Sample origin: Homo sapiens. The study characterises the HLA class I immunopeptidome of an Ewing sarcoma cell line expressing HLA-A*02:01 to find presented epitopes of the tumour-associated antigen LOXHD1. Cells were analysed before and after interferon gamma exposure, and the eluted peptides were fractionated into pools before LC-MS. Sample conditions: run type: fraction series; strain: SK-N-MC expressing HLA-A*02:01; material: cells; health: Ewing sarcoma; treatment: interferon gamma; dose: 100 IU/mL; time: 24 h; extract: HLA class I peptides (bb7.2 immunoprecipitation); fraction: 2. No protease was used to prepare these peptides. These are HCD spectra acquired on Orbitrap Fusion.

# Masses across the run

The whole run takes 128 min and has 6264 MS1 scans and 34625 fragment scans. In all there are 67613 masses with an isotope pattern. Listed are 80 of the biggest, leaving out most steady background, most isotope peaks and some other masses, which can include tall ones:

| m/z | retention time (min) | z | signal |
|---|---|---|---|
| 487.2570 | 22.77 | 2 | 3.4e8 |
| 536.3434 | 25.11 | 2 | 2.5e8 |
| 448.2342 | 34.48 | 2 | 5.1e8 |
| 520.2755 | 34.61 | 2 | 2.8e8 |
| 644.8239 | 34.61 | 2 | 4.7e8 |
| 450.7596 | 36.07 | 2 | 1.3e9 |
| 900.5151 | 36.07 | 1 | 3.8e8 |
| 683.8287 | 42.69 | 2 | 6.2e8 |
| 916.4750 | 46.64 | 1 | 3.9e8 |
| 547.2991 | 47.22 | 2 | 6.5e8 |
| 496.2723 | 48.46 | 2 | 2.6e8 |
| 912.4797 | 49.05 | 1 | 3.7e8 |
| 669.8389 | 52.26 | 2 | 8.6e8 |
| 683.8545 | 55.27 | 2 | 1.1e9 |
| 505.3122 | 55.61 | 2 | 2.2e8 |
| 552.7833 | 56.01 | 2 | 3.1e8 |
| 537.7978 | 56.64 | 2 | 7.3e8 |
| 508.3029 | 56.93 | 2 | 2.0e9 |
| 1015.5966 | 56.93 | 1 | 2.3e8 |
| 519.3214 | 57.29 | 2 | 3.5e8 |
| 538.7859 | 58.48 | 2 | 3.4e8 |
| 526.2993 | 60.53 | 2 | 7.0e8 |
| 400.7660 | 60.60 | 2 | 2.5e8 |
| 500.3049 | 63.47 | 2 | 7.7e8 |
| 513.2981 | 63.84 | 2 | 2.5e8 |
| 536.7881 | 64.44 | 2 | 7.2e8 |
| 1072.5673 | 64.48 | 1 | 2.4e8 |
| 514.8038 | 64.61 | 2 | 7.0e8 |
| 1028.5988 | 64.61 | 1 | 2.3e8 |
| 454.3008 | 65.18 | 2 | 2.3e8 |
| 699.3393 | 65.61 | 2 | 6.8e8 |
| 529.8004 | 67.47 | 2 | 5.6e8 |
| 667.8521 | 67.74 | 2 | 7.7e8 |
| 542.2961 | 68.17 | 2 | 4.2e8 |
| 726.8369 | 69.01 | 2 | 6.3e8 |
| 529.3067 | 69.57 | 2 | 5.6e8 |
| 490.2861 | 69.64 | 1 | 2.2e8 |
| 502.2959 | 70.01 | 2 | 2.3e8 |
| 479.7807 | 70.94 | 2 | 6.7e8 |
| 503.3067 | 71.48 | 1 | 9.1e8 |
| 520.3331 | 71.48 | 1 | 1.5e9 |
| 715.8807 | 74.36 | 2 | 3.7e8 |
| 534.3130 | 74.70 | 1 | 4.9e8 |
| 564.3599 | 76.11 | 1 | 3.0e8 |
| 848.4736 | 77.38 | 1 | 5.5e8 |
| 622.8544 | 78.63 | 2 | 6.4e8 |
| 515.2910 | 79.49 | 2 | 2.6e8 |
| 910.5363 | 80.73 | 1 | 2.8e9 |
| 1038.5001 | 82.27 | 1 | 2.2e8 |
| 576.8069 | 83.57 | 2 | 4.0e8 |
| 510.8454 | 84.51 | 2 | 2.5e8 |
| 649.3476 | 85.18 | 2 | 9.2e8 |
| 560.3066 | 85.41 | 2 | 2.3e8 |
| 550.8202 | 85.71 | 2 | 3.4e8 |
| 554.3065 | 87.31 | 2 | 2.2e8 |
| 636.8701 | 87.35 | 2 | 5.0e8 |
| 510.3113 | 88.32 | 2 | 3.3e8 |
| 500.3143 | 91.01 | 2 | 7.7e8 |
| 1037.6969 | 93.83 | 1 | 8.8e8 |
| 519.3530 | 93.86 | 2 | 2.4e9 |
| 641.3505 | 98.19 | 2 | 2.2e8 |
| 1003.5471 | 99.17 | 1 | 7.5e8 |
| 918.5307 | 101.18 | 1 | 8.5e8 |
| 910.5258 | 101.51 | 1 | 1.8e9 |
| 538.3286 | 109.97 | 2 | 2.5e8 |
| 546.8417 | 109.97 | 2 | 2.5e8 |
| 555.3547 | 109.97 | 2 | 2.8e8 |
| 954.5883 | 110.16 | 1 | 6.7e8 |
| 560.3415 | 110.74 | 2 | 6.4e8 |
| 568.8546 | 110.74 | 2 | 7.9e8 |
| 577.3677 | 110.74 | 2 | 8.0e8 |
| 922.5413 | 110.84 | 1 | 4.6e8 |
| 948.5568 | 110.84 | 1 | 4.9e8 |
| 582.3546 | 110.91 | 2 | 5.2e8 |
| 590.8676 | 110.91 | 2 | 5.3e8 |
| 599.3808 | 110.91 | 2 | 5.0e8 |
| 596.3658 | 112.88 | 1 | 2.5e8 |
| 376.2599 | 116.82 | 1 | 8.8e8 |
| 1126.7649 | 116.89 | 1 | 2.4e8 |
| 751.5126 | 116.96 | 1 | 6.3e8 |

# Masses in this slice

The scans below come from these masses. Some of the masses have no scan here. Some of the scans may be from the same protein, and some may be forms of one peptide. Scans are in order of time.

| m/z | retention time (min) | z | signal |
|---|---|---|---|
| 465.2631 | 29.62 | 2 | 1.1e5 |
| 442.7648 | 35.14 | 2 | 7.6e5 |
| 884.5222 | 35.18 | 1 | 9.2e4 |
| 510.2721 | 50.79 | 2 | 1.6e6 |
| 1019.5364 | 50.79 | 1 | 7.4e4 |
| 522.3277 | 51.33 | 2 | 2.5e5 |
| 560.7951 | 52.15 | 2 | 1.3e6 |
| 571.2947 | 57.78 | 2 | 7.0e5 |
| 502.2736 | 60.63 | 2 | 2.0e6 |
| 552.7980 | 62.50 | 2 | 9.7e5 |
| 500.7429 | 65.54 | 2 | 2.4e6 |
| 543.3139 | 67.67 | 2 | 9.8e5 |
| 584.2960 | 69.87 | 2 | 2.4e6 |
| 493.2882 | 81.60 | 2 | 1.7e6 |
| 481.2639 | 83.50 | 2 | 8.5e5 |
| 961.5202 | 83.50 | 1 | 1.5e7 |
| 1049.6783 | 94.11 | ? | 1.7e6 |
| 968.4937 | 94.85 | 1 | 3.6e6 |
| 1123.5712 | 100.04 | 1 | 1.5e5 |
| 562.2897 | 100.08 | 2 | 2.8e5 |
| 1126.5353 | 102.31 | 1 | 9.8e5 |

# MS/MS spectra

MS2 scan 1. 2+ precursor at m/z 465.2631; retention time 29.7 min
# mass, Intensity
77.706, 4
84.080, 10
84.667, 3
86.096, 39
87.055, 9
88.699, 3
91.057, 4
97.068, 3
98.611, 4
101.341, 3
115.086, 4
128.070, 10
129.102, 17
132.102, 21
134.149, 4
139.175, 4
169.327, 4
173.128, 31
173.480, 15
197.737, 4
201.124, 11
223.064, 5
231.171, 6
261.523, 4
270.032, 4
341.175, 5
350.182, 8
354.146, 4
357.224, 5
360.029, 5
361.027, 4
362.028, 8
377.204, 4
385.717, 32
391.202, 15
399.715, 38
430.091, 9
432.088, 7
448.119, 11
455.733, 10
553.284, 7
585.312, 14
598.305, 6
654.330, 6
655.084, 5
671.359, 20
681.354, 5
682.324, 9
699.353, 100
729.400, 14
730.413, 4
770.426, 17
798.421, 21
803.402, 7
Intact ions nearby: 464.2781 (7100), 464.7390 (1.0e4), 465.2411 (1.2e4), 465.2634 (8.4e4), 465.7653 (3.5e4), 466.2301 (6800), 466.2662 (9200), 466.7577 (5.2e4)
Top hit: TVRNGGNVL (0.90)
What each peak is: 132.102 = y1; 231.171 = y2; 729.400 = y7; 201.124 = b2; 357.224 = b3; 585.312 = b6; 699.353 = b7; 350.182 = b7++; 798.421 = b8; 399.715 = b8++; 682.324 = b7-NH3; 341.175 = b7-H2O++; 391.202 = b8-NH3++; 173.128 = a2; 671.359 = a7; 770.426 = a8; 86.096 = imm(L/I); 87.055 = imm(N)

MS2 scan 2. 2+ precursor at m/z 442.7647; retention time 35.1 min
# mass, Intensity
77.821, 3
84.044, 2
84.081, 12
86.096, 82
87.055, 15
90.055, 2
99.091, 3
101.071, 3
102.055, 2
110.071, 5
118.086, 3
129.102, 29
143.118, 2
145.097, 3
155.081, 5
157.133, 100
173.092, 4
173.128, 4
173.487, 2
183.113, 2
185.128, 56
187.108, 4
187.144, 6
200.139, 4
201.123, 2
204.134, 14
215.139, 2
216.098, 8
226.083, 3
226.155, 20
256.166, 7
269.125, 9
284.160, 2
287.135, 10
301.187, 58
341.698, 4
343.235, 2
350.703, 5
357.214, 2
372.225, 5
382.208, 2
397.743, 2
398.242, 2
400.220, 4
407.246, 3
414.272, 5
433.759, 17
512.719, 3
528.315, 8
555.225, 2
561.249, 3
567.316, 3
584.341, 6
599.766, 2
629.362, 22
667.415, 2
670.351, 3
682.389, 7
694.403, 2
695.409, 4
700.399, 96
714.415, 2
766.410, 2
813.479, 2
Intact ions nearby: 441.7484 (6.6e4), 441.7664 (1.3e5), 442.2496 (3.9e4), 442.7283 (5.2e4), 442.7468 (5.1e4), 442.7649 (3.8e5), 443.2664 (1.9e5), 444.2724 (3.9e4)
Top hit: ALATNIPKG (0.99)
What each peak is: 204.134 = y2; 301.187 = y3; 414.272 = y4; 528.315 = y5; 629.362 = y6; 700.399 = y7; 350.703 = y7++; 813.479 = y8; 407.246 = y8++; 185.128 = b2; 256.166 = b3; 357.214 = b4; 584.341 = b6; 187.108 = y2-NH3; 284.160 = y3-NH3; 682.389 = y7-H2O; 341.698 = y7-H2O++; 398.242 = y8-H2O++; 567.316 = b6-NH3; 157.133 = a2; 433.759 = precursor-H2O++; 145.097 = internal-AT-CO; 155.081 = internal-AT-H2O; 173.092 = internal-AT; 216.098 = internal-TN; 226.155 = internal-PK; 269.125 = internal-ATN-H2O; 287.135 = internal-ATN; 400.220 = internal-LATN; 84.081 = imm(K-NH3); 86.096 = imm(L/I); 87.055 = imm(N)

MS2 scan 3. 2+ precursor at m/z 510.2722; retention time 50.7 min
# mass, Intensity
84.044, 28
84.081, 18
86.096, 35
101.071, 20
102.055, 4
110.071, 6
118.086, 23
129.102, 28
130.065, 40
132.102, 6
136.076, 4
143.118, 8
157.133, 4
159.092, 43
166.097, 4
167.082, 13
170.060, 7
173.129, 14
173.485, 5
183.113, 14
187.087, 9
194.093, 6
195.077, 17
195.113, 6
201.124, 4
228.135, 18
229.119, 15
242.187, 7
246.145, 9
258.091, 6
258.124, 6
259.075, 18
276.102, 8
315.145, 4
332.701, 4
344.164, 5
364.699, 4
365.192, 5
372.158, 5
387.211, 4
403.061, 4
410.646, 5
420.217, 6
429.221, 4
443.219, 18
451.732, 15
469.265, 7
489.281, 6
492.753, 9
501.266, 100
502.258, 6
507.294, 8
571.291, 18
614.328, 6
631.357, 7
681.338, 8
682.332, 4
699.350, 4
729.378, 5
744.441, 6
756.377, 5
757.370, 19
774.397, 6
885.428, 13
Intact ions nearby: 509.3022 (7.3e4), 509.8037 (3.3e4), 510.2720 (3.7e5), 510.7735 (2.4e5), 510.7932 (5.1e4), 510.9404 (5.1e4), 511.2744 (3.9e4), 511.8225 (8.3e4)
Top hit: QM[Oxidation]IKAWQV (0.99)
What each peak is: 118.086 = y1; 246.145 = y2; 631.357 = y5; 744.441 = y6; 276.102 = b2; 774.397 = b6; 451.732 = b7++; 228.135 = y2-H2O; 229.119 = y2-NH3; 614.328 = y5-NH3; 258.091 = b2-H2O; 259.075 = b2-NH3; 372.158 = b3-NH3; 571.291 = b5-NH3; 757.370 = b6-NH3; 885.428 = b7-NH3; 443.219 = b7-NH3++; 101.071 = a1; 501.266 = precursor-H2O++; 242.187 = internal-IK; 258.124 = internal-AW; 315.145 = internal-WQ; 84.044 = imm(Q-NH3); 84.081 = imm(K-NH3); 86.096 = imm(L/I); 159.092 = imm(W)

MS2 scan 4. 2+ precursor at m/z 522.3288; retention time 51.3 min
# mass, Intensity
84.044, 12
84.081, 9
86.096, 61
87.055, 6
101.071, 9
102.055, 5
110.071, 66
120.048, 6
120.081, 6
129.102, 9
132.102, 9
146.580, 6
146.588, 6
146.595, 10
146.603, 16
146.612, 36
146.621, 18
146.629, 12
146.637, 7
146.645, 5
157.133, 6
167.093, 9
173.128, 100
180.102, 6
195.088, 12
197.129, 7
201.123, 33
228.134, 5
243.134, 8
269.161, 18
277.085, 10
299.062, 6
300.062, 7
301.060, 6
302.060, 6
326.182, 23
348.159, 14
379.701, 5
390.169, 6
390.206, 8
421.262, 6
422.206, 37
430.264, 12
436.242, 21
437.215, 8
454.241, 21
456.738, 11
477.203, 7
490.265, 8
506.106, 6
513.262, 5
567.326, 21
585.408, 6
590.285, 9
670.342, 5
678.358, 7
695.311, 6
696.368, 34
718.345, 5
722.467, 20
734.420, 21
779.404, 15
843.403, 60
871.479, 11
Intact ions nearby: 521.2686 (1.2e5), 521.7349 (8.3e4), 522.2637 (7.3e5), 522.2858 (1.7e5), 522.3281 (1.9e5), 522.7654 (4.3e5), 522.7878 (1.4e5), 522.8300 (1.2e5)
Top hit: no confident match
Seems to contain ions of: SLM[Oxidation]ELQGHI, 2+, precursor 522.26. Ions: 132.102 = y1; 201.123 = b2; 269.161 = y2; 326.182 = y3; 348.159 = b3; 454.241 = y4; 477.203 = b4; 567.326 = y5; 590.285 = b5; 696.368 = y6; 718.345 = b6; 843.403 = y7

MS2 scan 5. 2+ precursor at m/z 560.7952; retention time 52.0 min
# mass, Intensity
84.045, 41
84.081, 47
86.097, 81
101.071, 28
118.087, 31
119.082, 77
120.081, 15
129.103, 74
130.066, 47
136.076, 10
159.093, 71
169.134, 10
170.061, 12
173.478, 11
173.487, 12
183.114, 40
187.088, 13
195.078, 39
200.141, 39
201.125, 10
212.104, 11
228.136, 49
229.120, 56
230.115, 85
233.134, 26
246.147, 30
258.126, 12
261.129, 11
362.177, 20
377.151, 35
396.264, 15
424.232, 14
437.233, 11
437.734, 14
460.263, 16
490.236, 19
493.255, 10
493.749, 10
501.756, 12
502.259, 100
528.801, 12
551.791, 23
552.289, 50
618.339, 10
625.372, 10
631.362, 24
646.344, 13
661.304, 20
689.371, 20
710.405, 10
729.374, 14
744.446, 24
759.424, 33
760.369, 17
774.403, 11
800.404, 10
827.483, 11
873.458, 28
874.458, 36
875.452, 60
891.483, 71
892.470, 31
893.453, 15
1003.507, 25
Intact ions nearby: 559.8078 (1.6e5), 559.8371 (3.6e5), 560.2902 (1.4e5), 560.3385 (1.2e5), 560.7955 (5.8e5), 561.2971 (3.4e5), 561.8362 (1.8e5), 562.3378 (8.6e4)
Compared with scan 3, this peptide measures about 101.05 Da heavier. Shared peaks include scan 3's y1, y2, y5 and y6. Shifted by that mass, divided by the ion's charge: scan 3's b2 to 377.151 (b3 here), b6 to 875.452 (b7 here), b7++ to 502.259 (b8++ here).
Top hit: TQM[Oxidation]IKAWQV (0.99)
What each peak is: 118.087 = y1; 246.147 = y2; 631.362 = y5; 744.446 = y6; 891.483 = y7; 230.115 = b2; 377.151 = b3; 490.236 = b4; 618.339 = b5; 689.371 = b6; 875.452 = b7; 1003.507 = b8; 502.259 = b8++; 228.136 = y2-H2O; 229.120 = y2-NH3; 827.483 = y7-CH4SO; 874.458 = y7-NH3; 437.734 = y7-NH3++; 212.104 = b2-H2O; 625.372 = b6-CH4SO; 493.255 = b8-H2O++; 493.749 = b8-NH3++; 528.801 = precursor-CH4SO++; 551.791 = precursor-H2O++; 552.289 = precursor-NH3++; 200.141 = internal-KA; 233.134 = internal-M[Oxidation]I-CO; 258.126 = internal-AW; 261.129 = internal-M[Oxidation]I; 460.263 = internal-M[Oxidation]IKA; 84.045 = imm(Q-NH3); 84.081 = imm(K-NH3); 86.097 = imm(L/I); 101.071 = imm(Q); 159.093 = imm(W)

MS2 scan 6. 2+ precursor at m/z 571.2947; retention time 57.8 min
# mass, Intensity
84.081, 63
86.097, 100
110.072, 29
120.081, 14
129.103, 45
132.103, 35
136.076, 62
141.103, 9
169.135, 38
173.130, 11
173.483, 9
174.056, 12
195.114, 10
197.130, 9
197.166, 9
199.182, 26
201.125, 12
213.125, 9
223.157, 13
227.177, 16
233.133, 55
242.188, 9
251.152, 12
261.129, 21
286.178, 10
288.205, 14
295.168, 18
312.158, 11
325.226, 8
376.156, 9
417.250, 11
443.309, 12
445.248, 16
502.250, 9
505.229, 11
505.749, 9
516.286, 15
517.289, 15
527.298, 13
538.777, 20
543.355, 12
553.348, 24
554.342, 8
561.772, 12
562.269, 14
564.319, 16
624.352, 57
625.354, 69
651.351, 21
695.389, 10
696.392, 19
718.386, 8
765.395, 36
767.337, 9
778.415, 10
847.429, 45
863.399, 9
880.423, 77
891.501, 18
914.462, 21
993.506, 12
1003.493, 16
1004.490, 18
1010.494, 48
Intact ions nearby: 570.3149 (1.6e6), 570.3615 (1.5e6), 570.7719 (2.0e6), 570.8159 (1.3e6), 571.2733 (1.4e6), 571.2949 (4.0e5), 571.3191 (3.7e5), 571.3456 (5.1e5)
Top hit: KLM[Oxidation]VTEEYI (0.99)
What each peak is: 132.103 = y1; 295.168 = y2; 242.188 = b2; 718.386 = b6; 847.429 = b7; 1010.494 = b8; 505.749 = b8++; 325.226 = b3-CH4SO; 84.081 = imm(K-NH3); 86.097 = imm(L/I); 136.076 = imm(Y)
Probably co-isolated: M[Oxidation]LDNSFERL, 2+, precursor 570.77. Ions: 261.129 = b2; 288.205 = y2; 376.156 = b3; 417.250 = y3; 564.319 = y4; 651.351 = y5; 765.395 = y6; 880.423 = y7; 993.506 = y8

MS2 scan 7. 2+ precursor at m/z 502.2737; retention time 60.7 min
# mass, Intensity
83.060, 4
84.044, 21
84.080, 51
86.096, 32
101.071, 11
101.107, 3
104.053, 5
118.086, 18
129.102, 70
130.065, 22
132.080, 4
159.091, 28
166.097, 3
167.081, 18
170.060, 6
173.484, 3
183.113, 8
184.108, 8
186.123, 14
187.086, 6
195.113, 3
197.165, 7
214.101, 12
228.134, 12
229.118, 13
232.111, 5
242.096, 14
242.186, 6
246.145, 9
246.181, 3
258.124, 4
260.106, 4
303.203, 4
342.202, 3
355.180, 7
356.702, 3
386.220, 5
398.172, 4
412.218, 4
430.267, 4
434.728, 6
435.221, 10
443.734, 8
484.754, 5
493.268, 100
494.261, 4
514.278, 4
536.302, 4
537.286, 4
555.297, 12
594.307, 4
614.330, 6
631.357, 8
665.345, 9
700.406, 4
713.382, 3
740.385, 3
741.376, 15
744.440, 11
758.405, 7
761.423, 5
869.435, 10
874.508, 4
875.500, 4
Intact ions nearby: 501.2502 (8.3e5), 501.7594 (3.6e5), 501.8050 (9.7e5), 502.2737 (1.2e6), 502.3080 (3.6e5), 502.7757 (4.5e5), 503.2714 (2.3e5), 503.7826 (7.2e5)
Against scan 3, the neutral mass is about 16.00 Da lighter. Recurring here: scan 3's y1, y2, y5 and y6. Moved by the same mass, divided by the ion's charge: scan 3's b2 to 260.106, b6 to 758.405, b7++ to 443.734.
Top hit: QMIKAWQV (0.95)
What each peak is: 118.086 = y1; 246.145 = y2; 631.357 = y5; 744.440 = y6; 260.106 = b2; 758.405 = b6; 443.734 = b7++; 228.134 = y2-H2O; 229.118 = y2-NH3; 614.330 = y5-NH3; 242.096 = b2-H2O; 355.180 = b3-H2O; 555.297 = b5-NH3; 740.385 = b6-H2O; 741.376 = b6-NH3; 869.435 = b7-NH3; 434.728 = b7-H2O++; 435.221 = b7-NH3++; 101.071 = a1; 232.111 = a2; 493.268 = precursor-H2O++; 258.124 = internal-AW; 386.220 = internal-KAW; 514.278 = internal-KAWQ; 84.044 = imm(Q-NH3); 84.080 = imm(K-NH3); 86.096 = imm(L/I); 101.107 = imm(K); 104.053 = imm(M); 159.091 = imm(W)
Probably co-isolated: KLLDMVGKV, 2+, precursor 501.80. Ions: 242.186 = b2; 246.181 = y2; 303.203 = y3; 700.406 = b6; 761.423 = y7; 874.508 = y8

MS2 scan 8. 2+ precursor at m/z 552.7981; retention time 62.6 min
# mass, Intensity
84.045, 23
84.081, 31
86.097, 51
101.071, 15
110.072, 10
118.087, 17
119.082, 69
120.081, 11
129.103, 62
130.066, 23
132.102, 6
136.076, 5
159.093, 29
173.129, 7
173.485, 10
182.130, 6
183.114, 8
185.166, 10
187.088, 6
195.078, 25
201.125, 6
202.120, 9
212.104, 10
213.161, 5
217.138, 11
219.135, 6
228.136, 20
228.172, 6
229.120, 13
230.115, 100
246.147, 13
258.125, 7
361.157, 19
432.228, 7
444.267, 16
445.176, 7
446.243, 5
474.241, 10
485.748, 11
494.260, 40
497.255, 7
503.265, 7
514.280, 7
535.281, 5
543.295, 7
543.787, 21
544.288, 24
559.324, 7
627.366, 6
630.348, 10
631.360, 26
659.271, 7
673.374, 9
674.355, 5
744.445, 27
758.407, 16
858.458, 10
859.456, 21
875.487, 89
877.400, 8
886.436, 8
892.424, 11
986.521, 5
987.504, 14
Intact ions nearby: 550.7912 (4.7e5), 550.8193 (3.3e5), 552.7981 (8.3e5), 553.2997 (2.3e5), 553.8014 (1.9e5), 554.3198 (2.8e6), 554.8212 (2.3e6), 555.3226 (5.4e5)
Compared with scan 5, the neutral mass is about 15.99 Da lighter. The peaks in common include scan 5's b2, y1, y2, y5 and y6. Moved by the same mass, divided by the ion's charge: that scan's b3 to 361.157, b4 to 474.241, b6 to 673.374, b7 to 859.456, b8++ to 494.260.
Top hit: TQMIKAWQV (0.99)
What each peak is: 118.087 = y1; 246.147 = y2; 432.228 = y3; 503.265 = y4; 631.360 = y5; 744.445 = y6; 875.487 = y7; 230.115 = b2; 361.157 = b3; 474.241 = b4; 673.374 = b6; 859.456 = b7; 494.260 = b8++; 228.136 = y2-H2O; 229.120 = y2-NH3; 858.458 = y7-NH3; 986.521 = y8-NH3; 212.104 = b2-H2O; 485.748 = b8-NH3++; 202.120 = a2; 446.243 = a4; 544.288 = precursor-NH3++; 258.125 = internal-AW; 444.267 = internal-MIKA; 514.280 = internal-KAWQ; 84.045 = imm(Q-NH3); 84.081 = imm(K-NH3); 86.097 = imm(L/I); 101.071 = imm(Q); 159.093 = imm(W)

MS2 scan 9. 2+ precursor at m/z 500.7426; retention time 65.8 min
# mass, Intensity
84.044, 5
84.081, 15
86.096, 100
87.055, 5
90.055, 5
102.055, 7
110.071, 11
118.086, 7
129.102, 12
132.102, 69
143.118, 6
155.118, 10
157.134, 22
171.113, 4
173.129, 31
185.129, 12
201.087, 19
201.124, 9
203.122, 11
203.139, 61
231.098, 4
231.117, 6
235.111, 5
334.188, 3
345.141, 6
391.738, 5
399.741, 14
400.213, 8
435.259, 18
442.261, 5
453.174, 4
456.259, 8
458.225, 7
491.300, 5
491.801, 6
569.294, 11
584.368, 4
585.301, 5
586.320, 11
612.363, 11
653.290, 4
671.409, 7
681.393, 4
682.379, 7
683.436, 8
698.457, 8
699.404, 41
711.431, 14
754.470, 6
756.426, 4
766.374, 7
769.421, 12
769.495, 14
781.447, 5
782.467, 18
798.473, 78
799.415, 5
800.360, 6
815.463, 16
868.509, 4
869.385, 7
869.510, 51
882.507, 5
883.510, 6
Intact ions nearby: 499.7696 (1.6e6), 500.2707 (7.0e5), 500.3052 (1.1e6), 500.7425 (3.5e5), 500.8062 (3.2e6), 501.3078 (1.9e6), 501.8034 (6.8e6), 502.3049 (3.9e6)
Top hit: SLDAHEICL (0.30)
What each peak is: 132.102 = y1; 235.111 = y2; 800.360 = y7; 201.124 = b2; 653.290 = b6; 766.374 = b7; 869.385 = b8; 173.129 = a2; 453.174 = internal-DAHE; 84.044 = imm(E-H2O); 86.096 = imm(L/I); 102.055 = imm(E); 110.071 = imm(H)
Probably co-isolated: KLTENLVAL, 2+, precursor 500.81. Ions: 203.139 = y2; 586.320 = b5; 699.404 = b6; 798.473 = b7; 869.510 = b8

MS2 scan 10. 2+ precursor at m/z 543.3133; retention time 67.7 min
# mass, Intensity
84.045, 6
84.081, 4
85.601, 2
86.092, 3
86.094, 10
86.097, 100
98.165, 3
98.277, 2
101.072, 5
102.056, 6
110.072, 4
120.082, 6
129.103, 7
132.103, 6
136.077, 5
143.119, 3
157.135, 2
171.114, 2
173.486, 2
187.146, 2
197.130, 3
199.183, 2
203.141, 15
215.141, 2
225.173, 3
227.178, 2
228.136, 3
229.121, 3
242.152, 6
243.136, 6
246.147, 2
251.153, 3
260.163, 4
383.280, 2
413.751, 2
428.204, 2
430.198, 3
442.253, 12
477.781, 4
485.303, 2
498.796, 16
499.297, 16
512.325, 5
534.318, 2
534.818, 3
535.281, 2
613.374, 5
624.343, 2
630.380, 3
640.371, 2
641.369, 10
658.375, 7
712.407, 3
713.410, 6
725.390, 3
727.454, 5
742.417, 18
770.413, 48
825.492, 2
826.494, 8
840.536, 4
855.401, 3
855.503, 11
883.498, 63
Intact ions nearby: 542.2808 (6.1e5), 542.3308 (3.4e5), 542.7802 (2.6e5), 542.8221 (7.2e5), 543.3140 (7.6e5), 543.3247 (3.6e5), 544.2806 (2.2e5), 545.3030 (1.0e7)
Top hit: RLLEEEIIA (0.95)
What each peak is: 203.141 = y2; 383.280 = b3; 512.325 = b4; 641.369 = b5; 770.413 = b6; 883.498 = b7; 442.253 = b7++; 498.796 = b8++; 624.343 = b5-NH3; 613.374 = a5; 742.417 = a6; 855.503 = a7; 534.318 = precursor-H2O++; 199.183 = internal-LL-CO; 215.141 = internal-LE-CO; 227.178 = internal-LL; 243.136 = internal-LE; 84.045 = imm(E-H2O); 86.097 = imm(L/I); 102.056 = imm(E); 499.297 = b8++ isotope; 534.818 = precursor-H2O++ isotope

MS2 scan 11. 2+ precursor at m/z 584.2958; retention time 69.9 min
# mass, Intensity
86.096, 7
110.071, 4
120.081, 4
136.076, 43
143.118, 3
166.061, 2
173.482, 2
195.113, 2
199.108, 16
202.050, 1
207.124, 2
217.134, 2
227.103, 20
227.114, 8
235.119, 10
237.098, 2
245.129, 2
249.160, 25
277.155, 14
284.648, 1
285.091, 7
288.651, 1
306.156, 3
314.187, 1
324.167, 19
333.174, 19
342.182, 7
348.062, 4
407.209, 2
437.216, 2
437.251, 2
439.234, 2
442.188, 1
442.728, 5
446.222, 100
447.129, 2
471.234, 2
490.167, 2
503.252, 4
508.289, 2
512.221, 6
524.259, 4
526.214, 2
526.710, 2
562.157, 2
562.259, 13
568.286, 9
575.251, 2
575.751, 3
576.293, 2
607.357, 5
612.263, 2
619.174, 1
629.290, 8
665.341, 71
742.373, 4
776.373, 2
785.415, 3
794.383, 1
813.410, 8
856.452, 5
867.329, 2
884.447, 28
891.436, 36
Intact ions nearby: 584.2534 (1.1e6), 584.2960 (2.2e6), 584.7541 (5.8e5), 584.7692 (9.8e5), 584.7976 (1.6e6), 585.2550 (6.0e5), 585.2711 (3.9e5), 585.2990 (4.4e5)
Top hit: YLPEPPFPHA (0.99)
What each peak is: 227.114 = y2; 324.167 = y3; 471.234 = y4; 568.286 = y5; 284.648 = y5++; 665.341 = y6; 333.174 = y6++; 794.383 = y7; 891.436 = y8; 446.222 = y8++; 277.155 = b2; 503.252 = b4; 306.156 = y3-H2O; 776.373 = y7-H2O; 437.216 = y8-H2O++; 249.160 = a2; 195.113 = internal-PP; 199.108 = internal-PE-CO; 207.124 = internal-PH-CO; 217.134 = internal-PF-CO; 227.103 = internal-PE; 235.119 = internal-PH; 245.129 = internal-PF; 342.182 = internal-PPF; 439.234 = internal-PPFP; 576.293 = internal-PPFPH; 86.096 = imm(L/I); 110.071 = imm(H); 120.081 = imm(F); 136.076 = imm(Y)
Probably co-isolated: RLDEDLAAYC, 2+, precursor 584.77. Ions: 285.091 = y2; 629.290 = b5; 742.373 = b6; 813.410 = b7; 884.447 = b8

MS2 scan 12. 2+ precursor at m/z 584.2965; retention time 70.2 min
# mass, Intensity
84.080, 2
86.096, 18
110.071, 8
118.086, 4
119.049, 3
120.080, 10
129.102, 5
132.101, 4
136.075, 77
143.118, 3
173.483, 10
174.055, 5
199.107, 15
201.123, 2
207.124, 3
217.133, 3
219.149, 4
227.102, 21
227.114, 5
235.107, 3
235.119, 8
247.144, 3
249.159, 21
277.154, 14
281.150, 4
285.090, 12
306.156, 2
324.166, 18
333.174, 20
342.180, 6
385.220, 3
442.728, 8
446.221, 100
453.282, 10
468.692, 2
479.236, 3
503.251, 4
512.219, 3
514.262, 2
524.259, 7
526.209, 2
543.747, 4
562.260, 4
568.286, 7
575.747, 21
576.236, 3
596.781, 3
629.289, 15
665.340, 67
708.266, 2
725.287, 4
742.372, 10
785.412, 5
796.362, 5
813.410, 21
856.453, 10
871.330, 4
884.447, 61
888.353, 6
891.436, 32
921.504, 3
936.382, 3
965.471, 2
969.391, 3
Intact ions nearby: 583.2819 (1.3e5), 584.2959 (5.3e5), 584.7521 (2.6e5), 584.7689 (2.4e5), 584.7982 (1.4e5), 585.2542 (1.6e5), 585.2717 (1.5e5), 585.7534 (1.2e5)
The same precursor as scan 11 and at about the same time. Shared peaks include scan 11's b4, y2, y3, y5, y6, y6++, y8 and y8++.
Top hit: YLPEPPFPHA (0.99)
What each peak is: 227.114 = y2; 324.166 = y3; 568.286 = y5; 665.340 = y6; 333.174 = y6++; 891.436 = y8; 446.221 = y8++; 277.154 = b2; 503.251 = b4; 306.156 = y3-H2O; 249.159 = a2; 199.107 = internal-PE-CO; 207.124 = internal-PH-CO; 227.102 = internal-PE; 235.119 = internal-PH; 342.180 = internal-PPF; 86.096 = imm(L/I); 110.071 = imm(H); 120.080 = imm(F); 136.075 = imm(Y)
Probably co-isolated: RLDEDLAAYC, 2+, precursor 584.77. Ions: 285.090 = y2; 385.220 = b3; 514.262 = b4; 629.289 = b5; 742.372 = b6; 813.410 = b7; 884.447 = b8

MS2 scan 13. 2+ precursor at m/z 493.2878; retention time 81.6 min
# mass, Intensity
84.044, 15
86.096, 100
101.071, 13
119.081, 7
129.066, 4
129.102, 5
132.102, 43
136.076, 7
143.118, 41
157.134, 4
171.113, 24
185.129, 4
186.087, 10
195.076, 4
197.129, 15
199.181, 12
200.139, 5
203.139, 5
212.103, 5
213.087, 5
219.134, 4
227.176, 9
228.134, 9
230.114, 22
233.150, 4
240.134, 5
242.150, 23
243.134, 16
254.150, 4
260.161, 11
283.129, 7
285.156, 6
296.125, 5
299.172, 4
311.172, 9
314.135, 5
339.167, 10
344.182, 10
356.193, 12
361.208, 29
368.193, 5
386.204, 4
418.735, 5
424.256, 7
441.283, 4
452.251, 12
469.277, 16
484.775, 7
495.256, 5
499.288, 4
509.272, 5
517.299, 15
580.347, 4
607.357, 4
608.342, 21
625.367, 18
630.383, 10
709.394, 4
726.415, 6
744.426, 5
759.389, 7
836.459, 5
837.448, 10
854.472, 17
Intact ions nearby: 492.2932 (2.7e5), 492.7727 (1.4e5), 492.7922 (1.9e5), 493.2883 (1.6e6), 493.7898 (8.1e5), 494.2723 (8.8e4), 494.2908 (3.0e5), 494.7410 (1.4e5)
Top hit: GLANLGVTQI (0.99)
What each peak is: 132.102 = y1; 260.161 = y2; 361.208 = y3; 517.299 = y5; 630.383 = y6; 744.426 = y7; 171.113 = b2; 242.150 = b3; 356.193 = b4; 469.277 = b5; 625.367 = b7; 726.415 = b8; 854.472 = b9; 243.134 = y2-NH3; 344.182 = y3-NH3; 499.288 = y5-H2O; 339.167 = b4-NH3; 452.251 = b5-NH3; 509.272 = b6-NH3; 607.357 = b7-H2O; 608.342 = b7-NH3; 709.394 = b8-NH3; 836.459 = b9-H2O; 837.448 = b9-NH3; 143.118 = a2; 441.283 = a5; 484.775 = precursor-NH3++; 157.134 = internal-LA-CO; 185.129 = internal-LA; 186.087 = internal-AN; 200.139 = internal-NL-CO; 212.103 = internal-TQ-H2O; 228.134 = internal-NL; 230.114 = internal-TQ; 285.156 = internal-NLG; 299.172 = internal-LAN; 386.204 = internal-GVTQ; 84.044 = imm(Q-NH3); 86.096 = imm(L/I); 101.071 = imm(Q)

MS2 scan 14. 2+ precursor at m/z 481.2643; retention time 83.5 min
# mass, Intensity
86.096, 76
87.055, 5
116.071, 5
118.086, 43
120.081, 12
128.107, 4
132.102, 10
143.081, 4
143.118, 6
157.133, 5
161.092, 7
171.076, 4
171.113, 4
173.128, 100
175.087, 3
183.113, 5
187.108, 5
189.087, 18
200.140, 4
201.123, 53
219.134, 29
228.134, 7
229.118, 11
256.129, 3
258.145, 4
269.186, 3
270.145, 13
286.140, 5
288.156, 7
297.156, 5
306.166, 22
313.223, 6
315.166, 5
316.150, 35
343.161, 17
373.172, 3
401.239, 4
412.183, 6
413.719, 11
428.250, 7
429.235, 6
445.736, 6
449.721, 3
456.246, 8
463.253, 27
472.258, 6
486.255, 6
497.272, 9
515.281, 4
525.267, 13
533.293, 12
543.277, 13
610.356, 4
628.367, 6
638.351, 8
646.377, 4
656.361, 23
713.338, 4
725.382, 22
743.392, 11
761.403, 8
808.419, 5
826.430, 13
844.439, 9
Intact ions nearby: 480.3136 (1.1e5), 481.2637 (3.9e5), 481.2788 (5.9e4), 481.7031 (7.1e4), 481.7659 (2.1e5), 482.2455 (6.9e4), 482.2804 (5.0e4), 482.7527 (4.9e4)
Top hit: SLDLGGISTV (0.99)
What each peak is: 118.086 = y1; 219.134 = y2; 306.166 = y3; 533.293 = y6; 646.377 = y7; 761.403 = y8; 201.123 = b2; 316.150 = b3; 429.235 = b4; 486.255 = b5; 543.277 = b6; 656.361 = b7; 743.392 = b8; 844.439 = b9; 401.239 = y4-H2O; 515.281 = y6-H2O; 628.367 = y7-H2O; 183.113 = b2-H2O; 525.267 = b6-H2O; 638.351 = b7-H2O; 725.382 = b8-H2O; 826.430 = b9-H2O; 173.128 = a2; 288.156 = a3; 472.258 = precursor-H2O++; 143.118 = internal-LG-CO; 161.092 = internal-ST-CO; 171.076 = internal-ST-H2O; 171.113 = internal-LG; 189.087 = internal-ST; 228.134 = internal-LGG; 229.118 = internal-LD; 258.145 = internal-GIS; 286.140 = internal-DLG; 315.166 = internal-GGIS; 343.161 = internal-DLGG; 86.096 = imm(L/I)

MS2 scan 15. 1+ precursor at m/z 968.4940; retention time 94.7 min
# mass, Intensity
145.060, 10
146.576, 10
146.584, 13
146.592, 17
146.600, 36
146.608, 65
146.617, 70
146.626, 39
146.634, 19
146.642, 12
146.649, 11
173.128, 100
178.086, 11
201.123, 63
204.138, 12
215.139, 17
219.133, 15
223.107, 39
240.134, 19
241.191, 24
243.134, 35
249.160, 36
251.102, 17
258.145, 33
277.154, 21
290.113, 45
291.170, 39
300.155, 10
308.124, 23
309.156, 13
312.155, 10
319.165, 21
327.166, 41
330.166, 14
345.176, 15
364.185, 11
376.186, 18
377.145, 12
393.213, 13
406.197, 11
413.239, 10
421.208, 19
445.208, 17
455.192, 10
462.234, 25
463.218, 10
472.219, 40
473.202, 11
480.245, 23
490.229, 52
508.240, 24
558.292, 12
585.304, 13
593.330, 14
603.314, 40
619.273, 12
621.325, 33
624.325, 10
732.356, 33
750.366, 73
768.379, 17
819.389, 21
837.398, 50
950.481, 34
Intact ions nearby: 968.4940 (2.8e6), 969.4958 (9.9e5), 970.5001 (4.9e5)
Top hit: SLGSYLESL (0.99)
What each peak is: 219.133 = y2; 624.325 = y5; 768.379 = y7; 201.123 = b2; 258.145 = b3; 345.176 = b4; 508.240 = b5; 621.325 = b6; 750.366 = b7; 837.398 = b8; 330.166 = y3-H2O; 327.166 = b4-H2O; 490.229 = b5-H2O; 603.314 = b6-H2O; 732.356 = b7-H2O; 819.389 = b8-H2O; 173.128 = a2; 480.245 = a5; 593.330 = a6; 950.481 = precursor-H2O; 290.113 = internal-GSY-H2O; 308.124 = internal-GSY; 364.185 = internal-SYL; 406.197 = internal-YLE; 421.208 = internal-LGSY

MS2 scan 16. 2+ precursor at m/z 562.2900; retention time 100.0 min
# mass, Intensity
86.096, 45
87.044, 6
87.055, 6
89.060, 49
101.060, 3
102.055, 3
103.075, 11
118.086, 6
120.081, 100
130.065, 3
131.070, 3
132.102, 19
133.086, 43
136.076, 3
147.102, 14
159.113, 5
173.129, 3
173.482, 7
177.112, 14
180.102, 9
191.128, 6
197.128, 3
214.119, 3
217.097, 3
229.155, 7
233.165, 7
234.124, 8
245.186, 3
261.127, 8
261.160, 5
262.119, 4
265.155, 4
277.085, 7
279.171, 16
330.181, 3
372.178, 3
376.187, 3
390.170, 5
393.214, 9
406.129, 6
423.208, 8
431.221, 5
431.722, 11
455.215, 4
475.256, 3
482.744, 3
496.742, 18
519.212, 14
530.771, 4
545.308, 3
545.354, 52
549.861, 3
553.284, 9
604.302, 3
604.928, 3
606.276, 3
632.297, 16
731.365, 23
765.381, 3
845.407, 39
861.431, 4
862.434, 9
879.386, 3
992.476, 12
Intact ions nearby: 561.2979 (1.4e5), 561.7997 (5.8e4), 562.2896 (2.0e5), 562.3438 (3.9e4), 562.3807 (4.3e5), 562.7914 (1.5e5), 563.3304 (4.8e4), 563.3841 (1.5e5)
Top hit: LM[Oxidation]EELVNFI (0.99)
What each peak is: 132.102 = y1; 279.171 = y2; 393.214 = y3; 261.127 = b2; 390.170 = b3; 519.212 = b4; 632.297 = b5; 731.365 = b6; 845.407 = b7; 992.476 = b8; 261.160 = y2-H2O; 376.187 = y3-NH3; 475.256 = y4-NH3; 197.128 = b2-CH4SO; 455.215 = b4-CH4SO; 604.302 = a5; 553.284 = precursor-H2O++; 214.119 = internal-VN; 234.124 = internal-NF-CO; 262.119 = internal-NF; 277.085 = internal-M[Oxidation]E; 372.178 = internal-EEL; 406.129 = internal-M[Oxidation]EE; 86.096 = imm(L/I); 87.055 = imm(N); 102.055 = imm(E); 120.081 = imm(F)

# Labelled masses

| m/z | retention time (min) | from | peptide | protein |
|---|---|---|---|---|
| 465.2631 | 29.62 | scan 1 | TVRNGGNVL | INTS9 |
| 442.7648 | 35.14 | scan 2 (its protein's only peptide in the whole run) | ALATNIPKG | TAF6L (rests on one peptide) |
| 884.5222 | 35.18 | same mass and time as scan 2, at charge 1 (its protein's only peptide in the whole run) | ALATNIPKG | TAF6L (rests on one peptide) |
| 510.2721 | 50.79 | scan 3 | QM[Oxidation]IKAWQV | MOAP1 |
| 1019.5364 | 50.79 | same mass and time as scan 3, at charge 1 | QM[Oxidation]IKAWQV | MOAP1 |
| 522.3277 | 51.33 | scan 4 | unknown | - |
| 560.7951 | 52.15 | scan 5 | TQM[Oxidation]IKAWQV | MOAP1 |
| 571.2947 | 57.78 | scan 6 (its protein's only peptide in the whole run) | KLM[Oxidation]VTEEYI | TYW3 (rests on one peptide) |
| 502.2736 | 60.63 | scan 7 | QMIKAWQV | MOAP1 |
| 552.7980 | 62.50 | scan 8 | TQMIKAWQV | MOAP1 |
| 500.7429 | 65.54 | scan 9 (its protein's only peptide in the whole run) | SLDAHEICL (only a guess) | GABPA, if the peptide is right (rests on one peptide) |
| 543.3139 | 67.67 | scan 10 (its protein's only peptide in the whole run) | RLLEEEIIA | SEPTIN10 (rests on one peptide) |
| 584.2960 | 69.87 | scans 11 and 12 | YLPEPPFPHA | INTS9 |
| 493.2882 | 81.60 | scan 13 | GLANLGVTQI | HERC2 |
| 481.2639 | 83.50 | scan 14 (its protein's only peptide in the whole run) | SLDLGGISTV | CYP2R1 (rests on one peptide) |
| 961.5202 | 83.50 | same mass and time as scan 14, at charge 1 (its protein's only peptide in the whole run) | SLDLGGISTV | CYP2R1 (rests on one peptide) |
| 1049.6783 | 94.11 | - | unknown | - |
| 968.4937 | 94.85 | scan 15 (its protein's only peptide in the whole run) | SLGSYLESL | PRELID3A (rests on one peptide) |
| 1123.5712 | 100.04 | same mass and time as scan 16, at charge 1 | LM[Oxidation]EELVNFI | INTS9 |
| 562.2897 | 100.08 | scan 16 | LM[Oxidation]EELVNFI | INTS9 |
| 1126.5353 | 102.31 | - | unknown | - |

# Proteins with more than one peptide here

- Scans 1, 11, 12 and 16: 3 peptides of Integrator complex subunit 9 (INTS9, Q9NV88). These scans cover residues 136-144, 288-296 and 356-365 of its 658 residues.
- Scans 3, 5, 7 and 8: 2 peptides of Modulator of apoptosis 1 (MOAP1, Q96BY2). These scans cover residues 189-197 of its 351 residues.